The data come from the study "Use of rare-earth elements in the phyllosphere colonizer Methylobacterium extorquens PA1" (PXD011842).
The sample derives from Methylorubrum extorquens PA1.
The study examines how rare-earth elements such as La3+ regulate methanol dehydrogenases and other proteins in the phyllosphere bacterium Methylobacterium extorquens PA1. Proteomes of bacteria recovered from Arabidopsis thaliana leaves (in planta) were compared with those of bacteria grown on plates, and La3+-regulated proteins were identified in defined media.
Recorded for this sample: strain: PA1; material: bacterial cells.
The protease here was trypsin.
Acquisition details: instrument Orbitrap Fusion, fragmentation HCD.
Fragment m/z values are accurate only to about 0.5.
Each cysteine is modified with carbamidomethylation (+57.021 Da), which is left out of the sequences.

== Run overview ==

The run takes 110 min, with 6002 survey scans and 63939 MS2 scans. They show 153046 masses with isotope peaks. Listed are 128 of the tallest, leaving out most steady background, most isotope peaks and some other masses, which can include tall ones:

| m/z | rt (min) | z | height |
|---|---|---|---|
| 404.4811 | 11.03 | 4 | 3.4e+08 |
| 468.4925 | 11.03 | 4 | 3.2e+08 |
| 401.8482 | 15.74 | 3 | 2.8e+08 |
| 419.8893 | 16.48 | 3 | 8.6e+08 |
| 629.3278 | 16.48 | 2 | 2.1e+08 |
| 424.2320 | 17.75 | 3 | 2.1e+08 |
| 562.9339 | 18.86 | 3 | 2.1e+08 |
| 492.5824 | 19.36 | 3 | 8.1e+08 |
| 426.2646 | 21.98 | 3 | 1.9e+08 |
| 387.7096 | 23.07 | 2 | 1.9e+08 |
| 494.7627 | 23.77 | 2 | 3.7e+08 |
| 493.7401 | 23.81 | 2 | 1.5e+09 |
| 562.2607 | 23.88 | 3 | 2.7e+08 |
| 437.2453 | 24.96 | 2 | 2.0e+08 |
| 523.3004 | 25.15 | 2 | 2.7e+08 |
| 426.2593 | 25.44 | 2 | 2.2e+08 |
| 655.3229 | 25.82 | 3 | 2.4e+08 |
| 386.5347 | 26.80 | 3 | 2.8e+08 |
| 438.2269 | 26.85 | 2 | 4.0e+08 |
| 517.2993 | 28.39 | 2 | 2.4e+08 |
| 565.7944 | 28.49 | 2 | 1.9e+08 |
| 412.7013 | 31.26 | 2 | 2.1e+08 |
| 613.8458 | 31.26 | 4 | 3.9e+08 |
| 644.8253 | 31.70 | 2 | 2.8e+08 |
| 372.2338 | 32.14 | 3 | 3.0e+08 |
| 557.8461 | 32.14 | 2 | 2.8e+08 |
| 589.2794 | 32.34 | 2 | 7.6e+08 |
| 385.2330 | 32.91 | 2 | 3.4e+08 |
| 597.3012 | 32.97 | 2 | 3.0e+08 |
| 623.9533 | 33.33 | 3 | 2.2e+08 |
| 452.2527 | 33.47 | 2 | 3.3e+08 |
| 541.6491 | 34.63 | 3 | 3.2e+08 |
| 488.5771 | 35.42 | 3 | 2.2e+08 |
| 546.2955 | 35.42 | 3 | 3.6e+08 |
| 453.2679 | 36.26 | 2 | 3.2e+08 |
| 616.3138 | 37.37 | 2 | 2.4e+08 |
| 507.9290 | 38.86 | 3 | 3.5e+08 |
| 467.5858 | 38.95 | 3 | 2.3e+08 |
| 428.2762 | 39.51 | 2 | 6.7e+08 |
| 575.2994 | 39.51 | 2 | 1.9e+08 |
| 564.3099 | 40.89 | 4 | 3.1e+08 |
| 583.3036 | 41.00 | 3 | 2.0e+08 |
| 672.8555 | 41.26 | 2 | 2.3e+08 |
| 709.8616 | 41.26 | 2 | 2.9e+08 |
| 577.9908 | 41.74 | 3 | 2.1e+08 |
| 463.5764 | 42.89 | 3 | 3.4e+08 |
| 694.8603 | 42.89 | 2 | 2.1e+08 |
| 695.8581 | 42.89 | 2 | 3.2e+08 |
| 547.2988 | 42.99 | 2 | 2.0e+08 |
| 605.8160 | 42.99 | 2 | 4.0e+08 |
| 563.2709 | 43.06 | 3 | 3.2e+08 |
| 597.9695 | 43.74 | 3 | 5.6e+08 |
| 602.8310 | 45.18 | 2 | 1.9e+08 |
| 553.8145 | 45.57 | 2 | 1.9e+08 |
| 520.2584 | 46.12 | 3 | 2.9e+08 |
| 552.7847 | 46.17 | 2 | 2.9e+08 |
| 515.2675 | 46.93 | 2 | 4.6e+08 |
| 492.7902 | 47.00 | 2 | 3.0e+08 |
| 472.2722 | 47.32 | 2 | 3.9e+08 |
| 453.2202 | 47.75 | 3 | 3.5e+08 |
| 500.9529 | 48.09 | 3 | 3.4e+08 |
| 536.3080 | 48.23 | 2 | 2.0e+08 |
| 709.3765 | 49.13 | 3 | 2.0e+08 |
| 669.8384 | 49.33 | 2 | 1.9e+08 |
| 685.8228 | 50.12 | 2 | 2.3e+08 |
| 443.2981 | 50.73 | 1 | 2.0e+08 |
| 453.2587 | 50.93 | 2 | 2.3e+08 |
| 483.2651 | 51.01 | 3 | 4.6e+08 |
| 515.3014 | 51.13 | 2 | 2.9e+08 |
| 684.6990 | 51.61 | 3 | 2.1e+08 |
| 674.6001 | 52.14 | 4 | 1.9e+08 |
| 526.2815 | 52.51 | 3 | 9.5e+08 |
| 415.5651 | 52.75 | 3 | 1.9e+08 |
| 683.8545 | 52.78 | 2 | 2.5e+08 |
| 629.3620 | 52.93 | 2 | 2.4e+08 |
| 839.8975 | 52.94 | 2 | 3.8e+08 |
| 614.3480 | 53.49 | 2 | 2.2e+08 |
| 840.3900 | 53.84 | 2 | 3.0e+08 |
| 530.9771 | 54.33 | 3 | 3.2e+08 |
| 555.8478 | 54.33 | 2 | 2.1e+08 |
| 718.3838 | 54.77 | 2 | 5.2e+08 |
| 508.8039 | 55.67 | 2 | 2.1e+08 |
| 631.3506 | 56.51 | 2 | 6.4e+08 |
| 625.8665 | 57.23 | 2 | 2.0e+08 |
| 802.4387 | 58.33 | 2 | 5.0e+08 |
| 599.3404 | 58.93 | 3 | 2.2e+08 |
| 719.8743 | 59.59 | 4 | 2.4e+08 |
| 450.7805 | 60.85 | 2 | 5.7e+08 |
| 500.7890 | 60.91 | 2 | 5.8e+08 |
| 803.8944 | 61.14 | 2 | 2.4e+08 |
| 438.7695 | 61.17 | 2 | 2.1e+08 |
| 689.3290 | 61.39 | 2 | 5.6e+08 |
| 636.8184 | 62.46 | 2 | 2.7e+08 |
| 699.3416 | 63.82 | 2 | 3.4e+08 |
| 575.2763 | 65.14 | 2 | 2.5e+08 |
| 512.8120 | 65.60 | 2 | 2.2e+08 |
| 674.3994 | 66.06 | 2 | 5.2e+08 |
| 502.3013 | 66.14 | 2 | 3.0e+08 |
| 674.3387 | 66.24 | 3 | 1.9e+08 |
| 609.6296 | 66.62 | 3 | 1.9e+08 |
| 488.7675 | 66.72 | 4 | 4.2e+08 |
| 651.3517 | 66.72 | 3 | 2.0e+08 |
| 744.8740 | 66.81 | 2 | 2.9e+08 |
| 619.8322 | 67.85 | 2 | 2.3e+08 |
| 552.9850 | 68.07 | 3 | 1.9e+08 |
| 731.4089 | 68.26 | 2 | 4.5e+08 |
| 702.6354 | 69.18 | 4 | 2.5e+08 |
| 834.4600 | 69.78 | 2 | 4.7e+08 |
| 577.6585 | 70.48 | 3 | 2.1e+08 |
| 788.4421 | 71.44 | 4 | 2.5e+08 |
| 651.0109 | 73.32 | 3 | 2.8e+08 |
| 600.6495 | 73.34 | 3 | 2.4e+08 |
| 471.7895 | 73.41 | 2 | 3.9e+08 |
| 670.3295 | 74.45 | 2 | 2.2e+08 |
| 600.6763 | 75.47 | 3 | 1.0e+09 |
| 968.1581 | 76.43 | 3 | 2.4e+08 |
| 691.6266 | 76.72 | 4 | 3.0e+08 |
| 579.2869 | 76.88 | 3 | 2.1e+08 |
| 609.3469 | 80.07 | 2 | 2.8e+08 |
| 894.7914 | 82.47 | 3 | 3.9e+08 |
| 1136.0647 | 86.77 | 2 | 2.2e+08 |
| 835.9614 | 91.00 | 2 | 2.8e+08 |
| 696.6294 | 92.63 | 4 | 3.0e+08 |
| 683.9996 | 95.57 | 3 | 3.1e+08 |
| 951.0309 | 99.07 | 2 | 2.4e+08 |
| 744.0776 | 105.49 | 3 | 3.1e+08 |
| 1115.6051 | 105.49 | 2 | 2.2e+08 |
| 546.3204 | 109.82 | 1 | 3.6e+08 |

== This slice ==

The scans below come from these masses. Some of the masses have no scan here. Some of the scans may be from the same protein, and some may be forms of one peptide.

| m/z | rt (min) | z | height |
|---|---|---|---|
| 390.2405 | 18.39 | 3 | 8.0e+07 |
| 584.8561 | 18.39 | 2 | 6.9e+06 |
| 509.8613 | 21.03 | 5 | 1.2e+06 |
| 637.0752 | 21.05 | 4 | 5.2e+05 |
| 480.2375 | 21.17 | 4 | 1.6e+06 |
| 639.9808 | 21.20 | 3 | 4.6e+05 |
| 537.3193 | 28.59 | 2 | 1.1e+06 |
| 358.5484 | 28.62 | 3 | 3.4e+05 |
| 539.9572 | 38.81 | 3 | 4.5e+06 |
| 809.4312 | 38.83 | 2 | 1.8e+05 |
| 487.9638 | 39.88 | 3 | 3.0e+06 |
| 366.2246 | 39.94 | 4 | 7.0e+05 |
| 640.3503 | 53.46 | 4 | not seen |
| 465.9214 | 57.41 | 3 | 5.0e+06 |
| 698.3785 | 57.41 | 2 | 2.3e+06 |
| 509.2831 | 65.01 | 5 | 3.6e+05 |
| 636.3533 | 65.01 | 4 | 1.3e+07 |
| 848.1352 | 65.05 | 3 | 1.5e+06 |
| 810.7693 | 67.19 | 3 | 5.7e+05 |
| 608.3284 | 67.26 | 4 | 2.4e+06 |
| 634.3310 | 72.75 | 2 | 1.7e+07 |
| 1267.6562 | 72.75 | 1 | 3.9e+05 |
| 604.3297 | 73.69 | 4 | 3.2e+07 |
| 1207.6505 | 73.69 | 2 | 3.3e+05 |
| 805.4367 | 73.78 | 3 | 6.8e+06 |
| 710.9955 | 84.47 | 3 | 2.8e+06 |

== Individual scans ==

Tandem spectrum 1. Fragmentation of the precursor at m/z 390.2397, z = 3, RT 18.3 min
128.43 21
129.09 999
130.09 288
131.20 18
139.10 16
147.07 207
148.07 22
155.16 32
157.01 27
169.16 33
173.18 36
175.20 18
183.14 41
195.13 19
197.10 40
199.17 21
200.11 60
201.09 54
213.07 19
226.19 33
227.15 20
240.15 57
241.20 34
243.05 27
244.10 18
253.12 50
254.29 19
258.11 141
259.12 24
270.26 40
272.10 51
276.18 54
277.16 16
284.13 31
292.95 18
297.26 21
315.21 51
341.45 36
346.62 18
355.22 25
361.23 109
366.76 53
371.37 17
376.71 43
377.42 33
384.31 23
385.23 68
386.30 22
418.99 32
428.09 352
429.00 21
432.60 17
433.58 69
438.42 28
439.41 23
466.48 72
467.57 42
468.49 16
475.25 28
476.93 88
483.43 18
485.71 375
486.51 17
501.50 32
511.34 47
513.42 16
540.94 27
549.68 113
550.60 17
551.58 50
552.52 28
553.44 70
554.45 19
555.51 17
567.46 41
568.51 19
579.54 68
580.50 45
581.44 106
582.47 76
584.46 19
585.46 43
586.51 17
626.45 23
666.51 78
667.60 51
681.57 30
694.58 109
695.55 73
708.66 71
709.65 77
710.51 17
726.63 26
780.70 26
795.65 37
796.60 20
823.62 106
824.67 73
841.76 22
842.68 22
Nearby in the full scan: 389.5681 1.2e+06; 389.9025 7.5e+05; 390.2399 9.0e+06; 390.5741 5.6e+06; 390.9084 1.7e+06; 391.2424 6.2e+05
Hits:
#1 AKDLRPVIEK 0.99
Protein: Large ribosomal subunit protein bL17 (rplQ, A9W4R4, Methylorubrum extorquens)
Fragment annotation: y1-H2O 129.09, y8²⁺ 485.71, y7²⁺ or b4 428.09, y1 147.07, y2-H2O 258.11, y9²⁺ 549.68, b2 200.11, y2 276.18, b3 315.21, y5 585.46, y5+i 586.51

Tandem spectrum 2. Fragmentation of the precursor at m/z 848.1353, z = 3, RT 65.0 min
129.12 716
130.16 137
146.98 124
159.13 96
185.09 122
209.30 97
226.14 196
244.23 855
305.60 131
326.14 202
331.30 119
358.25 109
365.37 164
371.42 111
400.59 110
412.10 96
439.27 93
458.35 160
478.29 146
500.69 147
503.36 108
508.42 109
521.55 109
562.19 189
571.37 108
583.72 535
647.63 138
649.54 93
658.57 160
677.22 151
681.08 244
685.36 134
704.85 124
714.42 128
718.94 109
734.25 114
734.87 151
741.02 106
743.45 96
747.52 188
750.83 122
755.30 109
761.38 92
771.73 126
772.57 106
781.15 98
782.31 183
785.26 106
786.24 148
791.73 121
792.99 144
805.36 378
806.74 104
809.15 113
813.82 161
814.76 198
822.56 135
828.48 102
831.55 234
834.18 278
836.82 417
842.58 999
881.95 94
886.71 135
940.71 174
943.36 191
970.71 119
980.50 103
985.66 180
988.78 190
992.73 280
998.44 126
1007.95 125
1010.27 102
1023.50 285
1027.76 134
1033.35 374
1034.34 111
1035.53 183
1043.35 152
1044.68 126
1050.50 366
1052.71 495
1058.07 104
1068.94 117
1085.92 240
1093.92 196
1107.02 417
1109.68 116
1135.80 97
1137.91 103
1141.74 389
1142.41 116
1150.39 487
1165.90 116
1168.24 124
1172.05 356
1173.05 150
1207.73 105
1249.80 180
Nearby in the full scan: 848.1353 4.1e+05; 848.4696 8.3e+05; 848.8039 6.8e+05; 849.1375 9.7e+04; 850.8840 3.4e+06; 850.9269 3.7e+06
Hits:
#1 KAMFANMSAALIKHEQIVTTLPK 0.99
Protein: Large ribosomal subunit protein bL17 (rplQ, A9W4R4, Methylorubrum extorquens)
Fragment annotation: precursor-H2O³⁺ 842.58, y2 244.23, y1-H2O 129.12, y16³⁺ or y10²⁺ 583.72, b21²⁺ 1150.39, y20²⁺ 1107.02, y19²⁺ 1033.35, y21²⁺ 1172.05, b10 1023.50, b18²⁺ 992.73, y15²⁺ 831.55, y2-H2O 226.14, b20²⁺ 1093.92, y17²⁺ 940.71, y6 658.57, y4 458.35, b19²⁺ 1043.35, b4 478.29, y11²⁺ 647.63, b15²⁺ or y15-H2O²⁺ 822.56, b16²⁺ 886.71, y1 146.98, b3 331.30, y22²⁺ 1207.73

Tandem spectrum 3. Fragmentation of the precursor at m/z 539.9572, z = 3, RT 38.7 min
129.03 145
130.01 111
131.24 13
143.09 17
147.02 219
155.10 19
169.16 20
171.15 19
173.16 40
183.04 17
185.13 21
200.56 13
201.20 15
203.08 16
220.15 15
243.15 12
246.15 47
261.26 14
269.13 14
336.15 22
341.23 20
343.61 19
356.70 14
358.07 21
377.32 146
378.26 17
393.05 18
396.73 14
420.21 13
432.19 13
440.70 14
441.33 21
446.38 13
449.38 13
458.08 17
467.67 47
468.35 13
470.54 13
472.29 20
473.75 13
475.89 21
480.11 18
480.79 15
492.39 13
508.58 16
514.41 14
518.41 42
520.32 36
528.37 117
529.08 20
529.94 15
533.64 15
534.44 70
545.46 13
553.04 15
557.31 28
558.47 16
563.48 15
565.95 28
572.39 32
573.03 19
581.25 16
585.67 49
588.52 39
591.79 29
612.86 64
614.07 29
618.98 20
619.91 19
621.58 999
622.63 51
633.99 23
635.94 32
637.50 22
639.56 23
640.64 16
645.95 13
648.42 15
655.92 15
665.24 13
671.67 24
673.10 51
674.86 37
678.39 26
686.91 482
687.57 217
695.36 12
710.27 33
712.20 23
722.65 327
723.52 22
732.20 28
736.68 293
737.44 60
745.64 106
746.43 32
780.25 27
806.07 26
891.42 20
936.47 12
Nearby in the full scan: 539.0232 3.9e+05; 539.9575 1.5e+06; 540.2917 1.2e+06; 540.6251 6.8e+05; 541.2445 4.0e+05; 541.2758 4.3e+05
Hits:
#1 RLAMAQIRDADMVK 0.99
Protein: Large ribosomal subunit protein bL17 (rplQ, A9W4R4, Methylorubrum extorquens)
Fragment annotation: b11²⁺ 621.58, b12²⁺ 686.91, y13-H2O²⁺ 722.65, b13²⁺ 736.68, y1 147.02, y3 377.32, a1 or y1-H2O 129.03, b9²⁺ 528.37, y2 246.15, y12²⁺ 674.86, y6 678.39, b4 472.29, y3+i 378.26

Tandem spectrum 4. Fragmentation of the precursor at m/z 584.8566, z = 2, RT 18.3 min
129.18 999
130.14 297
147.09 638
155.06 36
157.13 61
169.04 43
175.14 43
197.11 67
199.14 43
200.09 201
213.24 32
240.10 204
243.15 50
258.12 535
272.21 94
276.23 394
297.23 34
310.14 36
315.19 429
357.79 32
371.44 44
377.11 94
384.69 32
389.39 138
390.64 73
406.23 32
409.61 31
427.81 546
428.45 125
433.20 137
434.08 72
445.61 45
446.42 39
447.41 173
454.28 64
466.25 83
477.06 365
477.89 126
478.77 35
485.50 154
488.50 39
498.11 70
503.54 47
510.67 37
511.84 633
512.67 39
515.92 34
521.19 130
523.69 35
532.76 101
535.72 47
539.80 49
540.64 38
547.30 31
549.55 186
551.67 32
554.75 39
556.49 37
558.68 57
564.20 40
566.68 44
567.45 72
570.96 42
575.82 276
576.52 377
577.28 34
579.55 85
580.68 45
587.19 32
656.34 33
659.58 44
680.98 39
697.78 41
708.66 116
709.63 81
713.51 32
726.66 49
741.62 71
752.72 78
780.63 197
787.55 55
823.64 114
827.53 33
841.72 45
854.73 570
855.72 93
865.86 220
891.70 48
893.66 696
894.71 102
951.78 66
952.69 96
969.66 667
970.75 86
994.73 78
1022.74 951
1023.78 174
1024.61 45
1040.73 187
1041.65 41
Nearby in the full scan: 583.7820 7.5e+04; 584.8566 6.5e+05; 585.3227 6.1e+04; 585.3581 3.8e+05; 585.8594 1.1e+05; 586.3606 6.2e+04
Same neutral mass as scan 1, in a different charge state and at about the same time. The peaks in common include that scan's b2, b3, y1, y2, y8²⁺ and y9²⁺.
Hits:
#1 AKDLRPVIEK 0.99
Protein: Large ribosomal subunit protein bL17 (rplQ, A9W4R4, Methylorubrum extorquens)
Fragment annotation: y1-H2O 129.18, b9 1022.74, b8 893.66, y8 969.66, y1 147.09, b9²⁺ 511.84, y7 854.73, y7²⁺ 427.81, b3 315.19, y2 276.23, precursor-H2O²⁺ 575.82, b2 200.09, b7 780.63, y9²⁺ 549.55, b9+i 1023.78, b8²⁺ 447.41, y8²⁺ 485.50, y3 389.39, b4 428.45, b8+i 894.71, y8-NH3 952.69, y7+i 855.72, y8+i 970.75, y6 741.62, y4 488.50, b3-H2O 297.23

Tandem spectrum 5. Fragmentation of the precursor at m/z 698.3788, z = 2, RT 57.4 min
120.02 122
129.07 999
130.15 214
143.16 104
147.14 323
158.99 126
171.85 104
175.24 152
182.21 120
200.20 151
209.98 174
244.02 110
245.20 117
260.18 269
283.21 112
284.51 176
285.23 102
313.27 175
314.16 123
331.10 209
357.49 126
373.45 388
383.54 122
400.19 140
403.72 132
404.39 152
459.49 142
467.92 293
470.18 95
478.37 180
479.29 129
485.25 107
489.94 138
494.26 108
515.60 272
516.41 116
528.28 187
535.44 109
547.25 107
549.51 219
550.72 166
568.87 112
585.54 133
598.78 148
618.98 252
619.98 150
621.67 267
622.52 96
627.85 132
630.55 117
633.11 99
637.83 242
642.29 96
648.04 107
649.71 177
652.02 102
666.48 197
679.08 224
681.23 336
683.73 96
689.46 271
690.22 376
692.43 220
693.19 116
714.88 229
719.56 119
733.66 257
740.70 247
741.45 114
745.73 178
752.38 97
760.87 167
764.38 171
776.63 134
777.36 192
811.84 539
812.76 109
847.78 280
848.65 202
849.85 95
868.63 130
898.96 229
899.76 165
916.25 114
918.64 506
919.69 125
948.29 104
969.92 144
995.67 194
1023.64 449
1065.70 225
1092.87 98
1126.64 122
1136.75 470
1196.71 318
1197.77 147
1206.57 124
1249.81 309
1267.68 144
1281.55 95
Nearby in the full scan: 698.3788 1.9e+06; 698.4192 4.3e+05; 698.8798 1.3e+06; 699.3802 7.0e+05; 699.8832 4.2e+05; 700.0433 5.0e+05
Relative to scan 2, this peptide measures about 1146.64 Da lighter. Recurring here: that scan's b4, b10 and y1.
Hits:
#1 KAMFANMSAALIK 0.99
Protein: Large ribosomal subunit protein bL17 (rplQ, A9W4R4, Methylorubrum extorquens)
Fragment annotation: y9 918.64, b11 1136.75, b10 1023.64, y3 373.45, y1 147.14, y11 1196.71, b12 1249.81, y5 515.60, precursor-H2O²⁺ 689.46, y7 733.66, y10 1065.70, b5 549.51, b4 478.37, b3-H2O 313.27, b2 200.20, y11+i 1197.77, y12 1267.68, y6-NH3 585.54, y9+i 919.69, b2-H2O 182.21, y5+i 516.41

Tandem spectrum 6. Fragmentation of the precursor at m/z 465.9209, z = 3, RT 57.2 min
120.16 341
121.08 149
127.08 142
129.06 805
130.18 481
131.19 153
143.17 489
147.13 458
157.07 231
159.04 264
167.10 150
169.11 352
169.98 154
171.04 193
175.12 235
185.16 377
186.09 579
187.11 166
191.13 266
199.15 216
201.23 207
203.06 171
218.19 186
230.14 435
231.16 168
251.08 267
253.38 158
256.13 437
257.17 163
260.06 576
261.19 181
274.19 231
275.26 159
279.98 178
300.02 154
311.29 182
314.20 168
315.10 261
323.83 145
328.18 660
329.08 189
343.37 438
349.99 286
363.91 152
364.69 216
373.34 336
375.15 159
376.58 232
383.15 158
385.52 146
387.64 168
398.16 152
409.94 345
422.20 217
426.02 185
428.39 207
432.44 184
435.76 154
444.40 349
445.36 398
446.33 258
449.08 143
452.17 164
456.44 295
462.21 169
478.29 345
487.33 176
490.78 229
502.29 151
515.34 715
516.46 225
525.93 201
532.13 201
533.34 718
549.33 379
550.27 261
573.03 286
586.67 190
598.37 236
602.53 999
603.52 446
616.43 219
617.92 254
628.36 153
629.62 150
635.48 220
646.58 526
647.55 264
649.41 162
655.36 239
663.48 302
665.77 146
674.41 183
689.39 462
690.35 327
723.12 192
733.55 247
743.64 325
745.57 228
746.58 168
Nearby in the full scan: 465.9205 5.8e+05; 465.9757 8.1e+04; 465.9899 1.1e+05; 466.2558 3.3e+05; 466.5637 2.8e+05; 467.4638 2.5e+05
The same neutral mass as scan 5, at another charge and at about the same time. Shared peaks include that scan's b4, b5, y1, y3, y5 and y7.
Hits:
#1 KAMFANMSAALIK 0.99
Protein: Large ribosomal subunit protein bL17 (rplQ, A9W4R4, Methylorubrum extorquens)
Fragment annotation: y6 602.53, y10²⁺ 533.34, y5 515.34, y1 147.13, y6+i 603.52, b5 549.33, y4 444.40, b4 478.29, imm F 120.16, y3 373.34, y7 733.55, y5+i 516.46, b3-NH3 314.20

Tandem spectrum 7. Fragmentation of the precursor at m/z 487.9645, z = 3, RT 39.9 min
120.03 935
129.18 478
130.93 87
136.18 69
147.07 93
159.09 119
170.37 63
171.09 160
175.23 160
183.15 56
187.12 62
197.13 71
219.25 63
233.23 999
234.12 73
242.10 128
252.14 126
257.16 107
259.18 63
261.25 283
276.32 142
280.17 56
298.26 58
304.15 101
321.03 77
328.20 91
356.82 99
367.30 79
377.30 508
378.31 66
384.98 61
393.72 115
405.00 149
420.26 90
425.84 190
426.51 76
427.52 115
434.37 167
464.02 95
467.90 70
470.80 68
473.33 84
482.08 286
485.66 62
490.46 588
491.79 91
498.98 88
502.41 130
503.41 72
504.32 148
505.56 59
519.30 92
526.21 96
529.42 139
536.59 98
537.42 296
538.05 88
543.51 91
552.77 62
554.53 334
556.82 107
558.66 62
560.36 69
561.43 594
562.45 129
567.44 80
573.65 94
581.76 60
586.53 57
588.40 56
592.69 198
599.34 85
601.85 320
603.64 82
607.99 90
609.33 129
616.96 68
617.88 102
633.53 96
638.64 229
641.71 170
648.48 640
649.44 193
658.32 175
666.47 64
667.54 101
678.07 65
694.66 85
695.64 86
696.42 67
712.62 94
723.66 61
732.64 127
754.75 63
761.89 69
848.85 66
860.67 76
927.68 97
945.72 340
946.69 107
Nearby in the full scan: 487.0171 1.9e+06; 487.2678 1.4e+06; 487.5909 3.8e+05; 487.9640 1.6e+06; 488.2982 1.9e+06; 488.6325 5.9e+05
Hits:
#1 FLKKPSLSALTTR 0.99
Protein: Uncharacterized protein (KEC54_25970, A0AAX3WN56, Methylorubrum extorquens)
Fragment annotation: a2 233.23, imm F 120.03, y6 648.48, y5 561.43, y4 490.46, y3 377.30, y9 945.72, y11²⁺ 601.85, y10²⁺ 537.42, precursor-H2O³⁺ 482.08, b2 261.25, y6+i 649.44, y12²⁺ 658.32, y1 175.23, y2 276.32, y5+i 562.45, y9+i 946.69, b10²⁺ or y5-H2O 543.51, y9²⁺ or y4-NH3 473.33, y3+i 378.31, a5 586.53

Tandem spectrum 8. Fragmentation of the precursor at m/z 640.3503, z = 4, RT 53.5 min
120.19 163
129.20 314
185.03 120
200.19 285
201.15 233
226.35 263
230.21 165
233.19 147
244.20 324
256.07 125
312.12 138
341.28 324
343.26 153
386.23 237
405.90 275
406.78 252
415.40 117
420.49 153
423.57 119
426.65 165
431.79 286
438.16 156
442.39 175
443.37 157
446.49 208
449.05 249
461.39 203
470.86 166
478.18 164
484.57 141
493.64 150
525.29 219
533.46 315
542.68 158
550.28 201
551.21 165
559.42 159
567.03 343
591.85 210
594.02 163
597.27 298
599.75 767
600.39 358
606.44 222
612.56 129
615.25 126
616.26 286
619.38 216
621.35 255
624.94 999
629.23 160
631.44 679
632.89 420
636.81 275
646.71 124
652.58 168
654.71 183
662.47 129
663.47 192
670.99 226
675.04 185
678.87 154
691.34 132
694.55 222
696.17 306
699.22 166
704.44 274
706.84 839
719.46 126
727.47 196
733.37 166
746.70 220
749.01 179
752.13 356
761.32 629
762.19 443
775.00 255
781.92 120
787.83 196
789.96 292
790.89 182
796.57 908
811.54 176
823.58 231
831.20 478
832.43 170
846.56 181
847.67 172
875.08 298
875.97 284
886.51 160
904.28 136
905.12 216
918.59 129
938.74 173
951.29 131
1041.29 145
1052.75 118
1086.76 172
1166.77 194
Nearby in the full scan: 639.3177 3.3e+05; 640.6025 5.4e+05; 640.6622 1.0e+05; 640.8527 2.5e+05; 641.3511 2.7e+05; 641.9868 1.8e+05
Against scan 2, the neutral mass is about 15.99 Da heavier. Shared peaks include scan 2's b4 and y2. Moved by the same mass, divided by the ion's charge: that scan's y19²⁺ to 1041.29.
Hits:
#1 KAMFANM[Oxidation]SAALIKHEQIVTTLPK 0.75
#2 KAM[Oxidation]FANMSAALIKHEQIVTTLPK 0.05
The fragments leave the site open.
Protein: Large ribosomal subunit protein bL17 (rplQ, A9W4R4, Methylorubrum extorquens), if the peptide is right
Fragment annotation under the best match: y17³⁺ 632.89, y2 244.20, y1-H2O 129.20, y16²⁺ 875.08, b2 200.19, b7²⁺ 405.90, b6 663.47, b4 478.18, imm F 120.19, y5 559.42, y19²⁺ 1041.29, b17²⁺ or b9-NH3 951.29

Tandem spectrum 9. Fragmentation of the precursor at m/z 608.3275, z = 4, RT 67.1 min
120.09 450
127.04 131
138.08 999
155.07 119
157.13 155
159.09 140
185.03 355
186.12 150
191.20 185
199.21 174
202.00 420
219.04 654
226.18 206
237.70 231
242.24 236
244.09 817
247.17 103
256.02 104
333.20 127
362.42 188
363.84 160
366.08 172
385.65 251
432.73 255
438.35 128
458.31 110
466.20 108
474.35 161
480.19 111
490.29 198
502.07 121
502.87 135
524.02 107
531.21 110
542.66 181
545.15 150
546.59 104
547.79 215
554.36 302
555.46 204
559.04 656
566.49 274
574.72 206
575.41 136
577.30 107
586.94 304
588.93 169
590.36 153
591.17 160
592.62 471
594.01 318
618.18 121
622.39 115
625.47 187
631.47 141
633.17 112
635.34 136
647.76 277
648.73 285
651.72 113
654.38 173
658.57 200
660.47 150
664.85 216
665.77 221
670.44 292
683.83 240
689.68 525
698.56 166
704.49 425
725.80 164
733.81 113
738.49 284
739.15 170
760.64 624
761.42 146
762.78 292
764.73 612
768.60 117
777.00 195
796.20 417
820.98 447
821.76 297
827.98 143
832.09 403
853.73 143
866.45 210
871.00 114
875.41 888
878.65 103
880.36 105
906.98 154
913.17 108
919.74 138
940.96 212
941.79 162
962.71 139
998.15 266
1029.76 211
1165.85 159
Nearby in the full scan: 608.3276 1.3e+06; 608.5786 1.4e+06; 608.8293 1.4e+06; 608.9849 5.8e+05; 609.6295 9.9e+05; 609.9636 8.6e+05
Relative to scan 2, this peptide measures about 112.10 Da lighter. Recurring here: that scan's y2 and y4. Moved by the same mass: scan 2's b3 to 219.04 (b2 here), b4 to 366.08 (b3 here).
Hits:
#1 AM[Oxidation]FANMSAALIKHEQIVTTLPK 0.98
Protein: Large ribosomal subunit protein bL17 (rplQ, A9W4R4, Methylorubrum extorquens)
Fragment annotation: y16²⁺ 875.41, y2 244.09, y5 559.04, b2 219.04, y13²⁺ 760.64, imm F 120.09, y14²⁺ 796.20, b3 366.08, b12²⁺ 633.17, y4 458.31

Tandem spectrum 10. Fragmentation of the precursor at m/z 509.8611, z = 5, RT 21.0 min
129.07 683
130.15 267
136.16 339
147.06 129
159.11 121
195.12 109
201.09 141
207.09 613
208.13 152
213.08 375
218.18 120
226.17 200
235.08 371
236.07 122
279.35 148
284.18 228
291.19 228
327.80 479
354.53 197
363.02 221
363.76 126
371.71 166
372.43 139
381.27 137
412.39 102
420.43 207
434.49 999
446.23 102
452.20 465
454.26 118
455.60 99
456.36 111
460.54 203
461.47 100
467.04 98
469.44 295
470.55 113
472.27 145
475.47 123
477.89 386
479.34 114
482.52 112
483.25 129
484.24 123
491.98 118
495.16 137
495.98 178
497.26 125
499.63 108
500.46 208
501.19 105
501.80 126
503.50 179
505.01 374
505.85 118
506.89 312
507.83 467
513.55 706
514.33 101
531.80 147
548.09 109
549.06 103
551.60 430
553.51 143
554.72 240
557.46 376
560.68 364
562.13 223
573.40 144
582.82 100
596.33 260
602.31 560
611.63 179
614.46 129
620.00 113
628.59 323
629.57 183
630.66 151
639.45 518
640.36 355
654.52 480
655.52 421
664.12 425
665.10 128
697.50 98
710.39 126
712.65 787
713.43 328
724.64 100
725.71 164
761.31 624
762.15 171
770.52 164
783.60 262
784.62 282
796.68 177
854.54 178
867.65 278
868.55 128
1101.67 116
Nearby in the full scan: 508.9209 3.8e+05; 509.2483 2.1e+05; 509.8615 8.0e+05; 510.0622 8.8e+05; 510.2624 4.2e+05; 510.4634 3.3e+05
Hits:
#1 KGWQKNPDAPPPKPHPMGYQSGK 0.99
Protein: Uncharacterized protein (KEC54_25970, A0AAX3WN56, Methylorubrum extorquens)
Fragment annotation: y8²⁺ 434.49, y13²⁺ 712.65, b9²⁺ 513.55, y1-H2O 129.07, y14²⁺ 761.31, y17³⁺ 602.31, y6 639.45, y14³⁺ 507.83, y12²⁺ 664.12, b8²⁺ 477.89, b15³⁺ 560.68, imm Y 136.16, y3 291.19, b7²⁺ 420.43, y15²⁺ 796.68, b6²⁺ 371.71, y7 770.52, b4-NH3 483.25, y1 147.06, imm W 159.11, y10 1101.67

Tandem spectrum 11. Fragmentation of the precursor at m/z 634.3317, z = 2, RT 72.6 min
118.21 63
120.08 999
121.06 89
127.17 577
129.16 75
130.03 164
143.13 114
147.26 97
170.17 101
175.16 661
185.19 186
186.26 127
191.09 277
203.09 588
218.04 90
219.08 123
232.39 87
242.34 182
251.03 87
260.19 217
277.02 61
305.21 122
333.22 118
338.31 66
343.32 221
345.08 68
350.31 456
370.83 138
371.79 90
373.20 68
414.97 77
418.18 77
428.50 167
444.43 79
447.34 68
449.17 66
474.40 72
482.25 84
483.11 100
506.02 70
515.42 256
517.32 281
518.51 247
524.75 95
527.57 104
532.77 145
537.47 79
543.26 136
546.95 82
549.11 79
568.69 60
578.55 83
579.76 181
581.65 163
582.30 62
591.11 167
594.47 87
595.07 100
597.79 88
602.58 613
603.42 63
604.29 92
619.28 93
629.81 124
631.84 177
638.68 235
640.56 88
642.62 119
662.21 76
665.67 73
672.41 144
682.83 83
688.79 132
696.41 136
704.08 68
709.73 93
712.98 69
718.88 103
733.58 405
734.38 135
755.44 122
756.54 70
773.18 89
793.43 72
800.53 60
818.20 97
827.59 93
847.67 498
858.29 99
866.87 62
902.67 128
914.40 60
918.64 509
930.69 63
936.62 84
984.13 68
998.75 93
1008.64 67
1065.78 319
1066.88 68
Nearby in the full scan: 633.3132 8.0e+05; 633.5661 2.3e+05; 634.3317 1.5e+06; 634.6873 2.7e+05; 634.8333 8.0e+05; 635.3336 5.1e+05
Compared with scan 6, the neutral mass is about 128.09 Da lighter. Recurring here: that scan's y1, y4, y5, y6 and y7. Shifted by that mass: that scan's b4 to 350.31 (b3 here).
Hits:
#1 AMFANMSAALIK 0.99
Protein: Large ribosomal subunit protein bL17 (rplQ, A9W4R4, Methylorubrum extorquens)
Fragment annotation: imm F 120.08, a2 175.16, y6 602.58, b2 203.09, y9 918.64, y8 847.67, b3 350.31, y7 733.58, y10 1065.78, b5-H2O 517.32, y5 515.42, y2 260.19, b2-H2O 185.19, y2-H2O 242.34, y7+i 734.38, y1 147.26, y4 444.43, y1-H2O 129.16, y10+i 1066.88, b10 1008.64, y6+i 603.42

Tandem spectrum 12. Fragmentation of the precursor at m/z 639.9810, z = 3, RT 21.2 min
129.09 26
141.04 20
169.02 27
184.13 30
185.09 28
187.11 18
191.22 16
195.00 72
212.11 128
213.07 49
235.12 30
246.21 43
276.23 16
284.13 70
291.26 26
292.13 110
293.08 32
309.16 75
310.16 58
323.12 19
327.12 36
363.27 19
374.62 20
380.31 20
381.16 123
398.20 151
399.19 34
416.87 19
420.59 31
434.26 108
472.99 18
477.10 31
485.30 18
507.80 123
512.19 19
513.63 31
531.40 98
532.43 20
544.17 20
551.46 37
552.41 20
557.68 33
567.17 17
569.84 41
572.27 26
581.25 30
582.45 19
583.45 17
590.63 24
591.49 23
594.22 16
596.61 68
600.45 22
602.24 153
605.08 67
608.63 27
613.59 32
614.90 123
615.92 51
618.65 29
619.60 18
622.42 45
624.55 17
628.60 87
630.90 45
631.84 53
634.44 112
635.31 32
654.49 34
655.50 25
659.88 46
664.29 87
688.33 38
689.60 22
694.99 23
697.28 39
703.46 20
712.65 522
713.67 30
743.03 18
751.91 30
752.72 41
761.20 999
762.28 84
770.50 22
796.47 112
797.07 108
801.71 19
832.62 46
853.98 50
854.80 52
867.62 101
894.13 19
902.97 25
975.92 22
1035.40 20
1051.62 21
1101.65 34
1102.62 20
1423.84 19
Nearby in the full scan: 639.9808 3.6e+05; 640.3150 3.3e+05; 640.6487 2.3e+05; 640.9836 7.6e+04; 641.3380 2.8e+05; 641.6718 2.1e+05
Against scan 10, the neutral mass is about 627.35 Da lighter. Recurring here: scan 10's y8²⁺, y10, y12²⁺, y13²⁺, y14²⁺, y14³⁺, y15²⁺ and y17³⁺.
Hits:
#1 NPDAPPPKPHPMGYQSGK 0.99
Protein: Uncharacterized protein (KEC54_25970, A0AAX3WN56, Methylorubrum extorquens)
Fragment annotation: y14²⁺ 761.20, y13²⁺ 712.65, y17³⁺ 602.24, b4 398.20, b2 212.11, b4-NH3 381.16, y14³⁺ 507.80, y15²⁺ 796.47, precursor-H2O³⁺ 634.44, y5²⁺ 292.13, y8²⁺ 434.26, y8 867.62, y15³⁺ 531.40, y12²⁺ 664.29, b3-H2O 309.16, y16²⁺ 853.98, y10²⁺ 551.46, b3 327.12, y10 1101.65, b4+i 399.19, a2 184.13, y1-H2O 129.09, y3 291.26, y7 770.50, b10 1051.62, y10+i 1102.62

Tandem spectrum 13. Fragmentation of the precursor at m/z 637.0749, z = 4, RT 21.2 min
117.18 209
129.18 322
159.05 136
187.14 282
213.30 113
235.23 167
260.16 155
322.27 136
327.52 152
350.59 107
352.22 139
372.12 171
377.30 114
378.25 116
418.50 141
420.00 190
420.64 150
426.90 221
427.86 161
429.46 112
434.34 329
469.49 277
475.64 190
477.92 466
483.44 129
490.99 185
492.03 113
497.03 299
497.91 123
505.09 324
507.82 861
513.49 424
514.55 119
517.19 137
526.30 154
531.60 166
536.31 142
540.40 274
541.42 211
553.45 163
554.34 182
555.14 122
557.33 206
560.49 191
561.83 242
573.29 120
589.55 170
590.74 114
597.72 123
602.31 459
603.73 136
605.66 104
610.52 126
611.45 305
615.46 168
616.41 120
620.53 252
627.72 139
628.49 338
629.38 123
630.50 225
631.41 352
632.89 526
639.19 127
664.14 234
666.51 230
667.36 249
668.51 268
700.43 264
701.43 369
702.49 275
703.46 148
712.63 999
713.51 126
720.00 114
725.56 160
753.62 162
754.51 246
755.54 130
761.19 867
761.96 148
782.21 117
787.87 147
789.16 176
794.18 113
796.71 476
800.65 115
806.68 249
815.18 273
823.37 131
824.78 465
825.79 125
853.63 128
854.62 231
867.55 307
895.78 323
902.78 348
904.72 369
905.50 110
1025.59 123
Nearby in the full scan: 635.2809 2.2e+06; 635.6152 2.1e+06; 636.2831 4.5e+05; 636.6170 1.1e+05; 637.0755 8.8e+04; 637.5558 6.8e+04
The same neutral mass as scan 10, at another charge and at about the same time. Shared peaks include scan 10's y6, y8²⁺, y12²⁺, y13²⁺, y14²⁺, y14³⁺, y15²⁺ and y17³⁺.
Hits:
#1 KGWQKNPDAPPPKPHPMGYQSGK 0.99
Protein: Uncharacterized protein (KEC54_25970, A0AAX3WN56, Methylorubrum extorquens)
Fragment annotation: y13²⁺ 712.63, y14²⁺ 761.19, y14³⁺ 507.82, precursor-H2O⁴⁺ 632.89, y15²⁺ 796.71, b8²⁺ 477.92, y17³⁺ 602.31, b9²⁺ 513.49, y17²⁺ 902.78, b5 628.49, y8²⁺ 434.34, y1-H2O 129.18, y8 867.55, b10²⁺ 561.83, y12²⁺ 664.14, b3 372.12, y11²⁺ 615.46, imm W 159.05, y6 639.19, b11²⁺ 610.52, b9 1025.59, b5+i 629.38

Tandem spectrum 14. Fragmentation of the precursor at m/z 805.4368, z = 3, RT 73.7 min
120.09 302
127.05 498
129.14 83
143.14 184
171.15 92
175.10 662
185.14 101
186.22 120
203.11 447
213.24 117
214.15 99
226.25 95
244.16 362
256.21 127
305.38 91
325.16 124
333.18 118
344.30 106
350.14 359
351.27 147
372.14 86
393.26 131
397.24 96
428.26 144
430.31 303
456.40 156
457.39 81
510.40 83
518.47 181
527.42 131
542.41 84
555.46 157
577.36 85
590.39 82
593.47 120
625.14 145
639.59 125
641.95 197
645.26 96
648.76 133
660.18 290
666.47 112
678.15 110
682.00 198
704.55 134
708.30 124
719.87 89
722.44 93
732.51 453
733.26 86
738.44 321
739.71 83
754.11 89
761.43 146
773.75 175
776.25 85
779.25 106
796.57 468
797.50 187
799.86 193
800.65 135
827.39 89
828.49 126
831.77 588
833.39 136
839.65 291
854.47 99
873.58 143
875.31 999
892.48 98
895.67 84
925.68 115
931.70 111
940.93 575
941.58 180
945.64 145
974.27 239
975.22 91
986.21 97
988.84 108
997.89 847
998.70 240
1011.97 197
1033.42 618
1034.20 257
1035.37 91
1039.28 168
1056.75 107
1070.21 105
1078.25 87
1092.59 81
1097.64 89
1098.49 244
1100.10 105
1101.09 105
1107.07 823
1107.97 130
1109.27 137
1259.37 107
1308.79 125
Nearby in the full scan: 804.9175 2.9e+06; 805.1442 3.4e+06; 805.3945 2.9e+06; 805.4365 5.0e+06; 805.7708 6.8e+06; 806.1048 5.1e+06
Compared with scan 9, this peptide measures about 15.99 Da lighter. Recurring here: scan 9's y2 and y16²⁺. Moved by the same mass: that scan's b2 to 203.11, b3 to 350.14.
Hits:
#1 AMFANMSAALIKHEQIVTTLPK 0.90
Protein: Large ribosomal subunit protein bL17 (rplQ, A9W4R4, Methylorubrum extorquens)
Fragment annotation: y16²⁺ 875.31, y18²⁺ 997.89, y20²⁺ 1107.07, a2 175.10, y19²⁺ 1033.42, y15²⁺ 831.77, y17²⁺ 940.93, b2 203.11, y2 244.16, b3 350.14, y20³⁺ 738.44, imm F 120.09, b6 666.47, b2-H2O 185.14, y1-H2O 129.14

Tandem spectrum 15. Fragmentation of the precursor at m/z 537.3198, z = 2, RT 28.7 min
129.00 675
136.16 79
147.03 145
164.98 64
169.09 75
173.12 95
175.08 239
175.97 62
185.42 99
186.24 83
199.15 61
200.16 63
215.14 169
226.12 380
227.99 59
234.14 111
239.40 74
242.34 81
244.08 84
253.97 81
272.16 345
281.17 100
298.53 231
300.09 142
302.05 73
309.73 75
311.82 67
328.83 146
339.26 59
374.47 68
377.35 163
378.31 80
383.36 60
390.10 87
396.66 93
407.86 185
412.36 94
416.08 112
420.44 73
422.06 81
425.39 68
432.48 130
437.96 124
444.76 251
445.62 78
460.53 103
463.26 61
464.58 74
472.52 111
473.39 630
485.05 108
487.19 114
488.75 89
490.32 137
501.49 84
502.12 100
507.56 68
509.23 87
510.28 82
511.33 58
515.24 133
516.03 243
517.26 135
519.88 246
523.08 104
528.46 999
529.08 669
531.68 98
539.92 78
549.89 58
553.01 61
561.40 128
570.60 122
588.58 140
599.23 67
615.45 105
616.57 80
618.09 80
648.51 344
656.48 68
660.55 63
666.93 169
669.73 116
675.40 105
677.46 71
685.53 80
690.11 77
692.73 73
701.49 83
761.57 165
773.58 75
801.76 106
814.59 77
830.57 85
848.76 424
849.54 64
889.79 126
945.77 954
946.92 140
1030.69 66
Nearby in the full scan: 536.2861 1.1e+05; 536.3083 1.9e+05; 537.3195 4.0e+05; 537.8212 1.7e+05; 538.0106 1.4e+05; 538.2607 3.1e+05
Against scan 7, this peptide measures about 388.25 Da lighter. The peaks in common include that scan's y1, y3, y4, y5, y6 and y9.
Hits:
#1 KPSLSALTTR 0.99
Protein: Uncharacterized protein (KEC54_25970, A0AAX3WN56, Methylorubrum extorquens)
Fragment annotation: precursor-H2O²⁺ 528.46, y9 945.77, y9²⁺ 473.39, y8 848.76, b2 226.12, y6 648.51, y1 175.08, y7 761.57, y3 377.35, y9+i 946.92, y4 490.32, y5 561.40, y8-H2O 830.57

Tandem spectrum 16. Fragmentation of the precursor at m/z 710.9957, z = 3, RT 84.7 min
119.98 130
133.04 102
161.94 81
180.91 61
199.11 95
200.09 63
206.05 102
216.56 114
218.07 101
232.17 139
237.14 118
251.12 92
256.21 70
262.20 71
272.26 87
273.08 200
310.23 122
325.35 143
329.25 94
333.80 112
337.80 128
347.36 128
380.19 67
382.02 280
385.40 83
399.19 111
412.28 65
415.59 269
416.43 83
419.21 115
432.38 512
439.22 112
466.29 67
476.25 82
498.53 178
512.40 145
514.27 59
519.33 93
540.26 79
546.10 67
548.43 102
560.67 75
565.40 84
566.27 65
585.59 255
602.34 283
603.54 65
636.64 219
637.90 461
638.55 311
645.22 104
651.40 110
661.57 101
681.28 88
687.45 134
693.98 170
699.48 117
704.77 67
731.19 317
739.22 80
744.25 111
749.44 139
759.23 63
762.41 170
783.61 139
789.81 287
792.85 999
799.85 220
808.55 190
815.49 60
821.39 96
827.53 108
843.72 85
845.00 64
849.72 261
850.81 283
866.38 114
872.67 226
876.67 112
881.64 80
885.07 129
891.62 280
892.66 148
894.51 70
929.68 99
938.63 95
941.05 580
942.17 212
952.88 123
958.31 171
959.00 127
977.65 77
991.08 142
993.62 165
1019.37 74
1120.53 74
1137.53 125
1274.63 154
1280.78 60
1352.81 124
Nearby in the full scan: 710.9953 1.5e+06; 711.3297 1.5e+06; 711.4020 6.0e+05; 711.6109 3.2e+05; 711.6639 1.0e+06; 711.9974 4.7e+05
Hits:
#1 ESGCNPLVHFVECGLAEGR 0.99
Protein: Uncharacterized protein (KEC54_25970, A0AAX3WN56, Methylorubrum extorquens)
Fragment annotation: y14²⁺ 792.85, y4 432.38, y11²⁺ 637.90, y6 602.34, b15²⁺ 850.81, y8 891.62, y15²⁺ 849.72, y17²⁺ 958.31, y7 762.41, y11 1274.63, y8+i 892.66, y2 232.17, y12²⁺ 687.45, imm F 119.98, y10 1137.53, y13²⁺ 744.25, b6 645.22, b5 548.43, y16²⁺ 929.68, b2-H2O 199.11, y10-NH3 1120.53, b3-H2O 256.21

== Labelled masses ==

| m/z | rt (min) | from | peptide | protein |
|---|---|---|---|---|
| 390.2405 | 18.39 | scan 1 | AKDLRPVIEK | rplQ |
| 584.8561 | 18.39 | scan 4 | AKDLRPVIEK | rplQ |
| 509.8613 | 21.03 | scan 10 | KGWQKNPDAPPPKPHPMGYQSGK | Uncharacterized protein (A0AAX3WN56) |
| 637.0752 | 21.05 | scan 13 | KGWQKNPDAPPPKPHPMGYQSGK | Uncharacterized protein (A0AAX3WN56) |
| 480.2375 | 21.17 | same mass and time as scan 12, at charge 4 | NPDAPPPKPHPMGYQSGK | Uncharacterized protein (A0AAX3WN56) |
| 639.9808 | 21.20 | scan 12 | NPDAPPPKPHPMGYQSGK | Uncharacterized protein (A0AAX3WN56) |
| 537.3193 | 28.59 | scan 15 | KPSLSALTTR | Uncharacterized protein (A0AAX3WN56) |
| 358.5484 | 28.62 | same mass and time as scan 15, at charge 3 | KPSLSALTTR | Uncharacterized protein (A0AAX3WN56) |
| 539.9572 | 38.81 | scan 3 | RLAMAQIRDADMVK | rplQ |
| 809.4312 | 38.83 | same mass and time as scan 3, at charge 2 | RLAMAQIRDADMVK | rplQ |
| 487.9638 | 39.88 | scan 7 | FLKKPSLSALTTR | Uncharacterized protein (A0AAX3WN56) |
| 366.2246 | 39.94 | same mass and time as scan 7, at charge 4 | FLKKPSLSALTTR | Uncharacterized protein (A0AAX3WN56) |
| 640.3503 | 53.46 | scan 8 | KAMFANM[Oxidation]SAALIKHEQIVTTLPK (uncertain) | rplQ, if the peptide is right |
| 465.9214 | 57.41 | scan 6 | KAMFANMSAALIK | rplQ |
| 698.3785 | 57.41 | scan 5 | KAMFANMSAALIK | rplQ |
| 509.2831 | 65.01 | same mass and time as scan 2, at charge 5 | KAMFANMSAALIKHEQIVTTLPK | rplQ |
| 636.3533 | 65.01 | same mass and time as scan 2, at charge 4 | KAMFANMSAALIKHEQIVTTLPK | rplQ |
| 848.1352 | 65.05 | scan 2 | KAMFANMSAALIKHEQIVTTLPK | rplQ |
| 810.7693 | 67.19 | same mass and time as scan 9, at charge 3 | AM[Oxidation]FANMSAALIKHEQIVTTLPK | rplQ |
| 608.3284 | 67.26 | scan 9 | AM[Oxidation]FANMSAALIKHEQIVTTLPK | rplQ |
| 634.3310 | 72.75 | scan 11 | AMFANMSAALIK | rplQ |
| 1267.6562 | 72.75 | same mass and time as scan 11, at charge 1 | AMFANMSAALIK | rplQ |
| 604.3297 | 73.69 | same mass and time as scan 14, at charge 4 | AMFANMSAALIKHEQIVTTLPK | rplQ |
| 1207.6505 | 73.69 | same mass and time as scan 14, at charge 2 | AMFANMSAALIKHEQIVTTLPK | rplQ |
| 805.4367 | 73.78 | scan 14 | AMFANMSAALIKHEQIVTTLPK | rplQ |
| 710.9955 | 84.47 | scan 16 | ESGCNPLVHFVECGLAEGR | Uncharacterized protein (A0AAX3WN56) |

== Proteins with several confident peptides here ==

- Scans 1, 2, 3, 4, 5, 6, 9, 11 and 14: 6 peptides of Large ribosomal subunit protein bL17 (rplQ, A9W4R4, Methylorubrum extorquens). These scans cover residues 18-50 and 64-77 of its 138 residues. Scan 8 may belong here too.
- Scans 7, 10, 12, 13, 15 and 16: 5 peptides of Uncharacterized protein (KEC54_25970, A0AAX3WN56, Methylorubrum extorquens). These scans cover residues 7-19 and 85-126 of its 137 residues.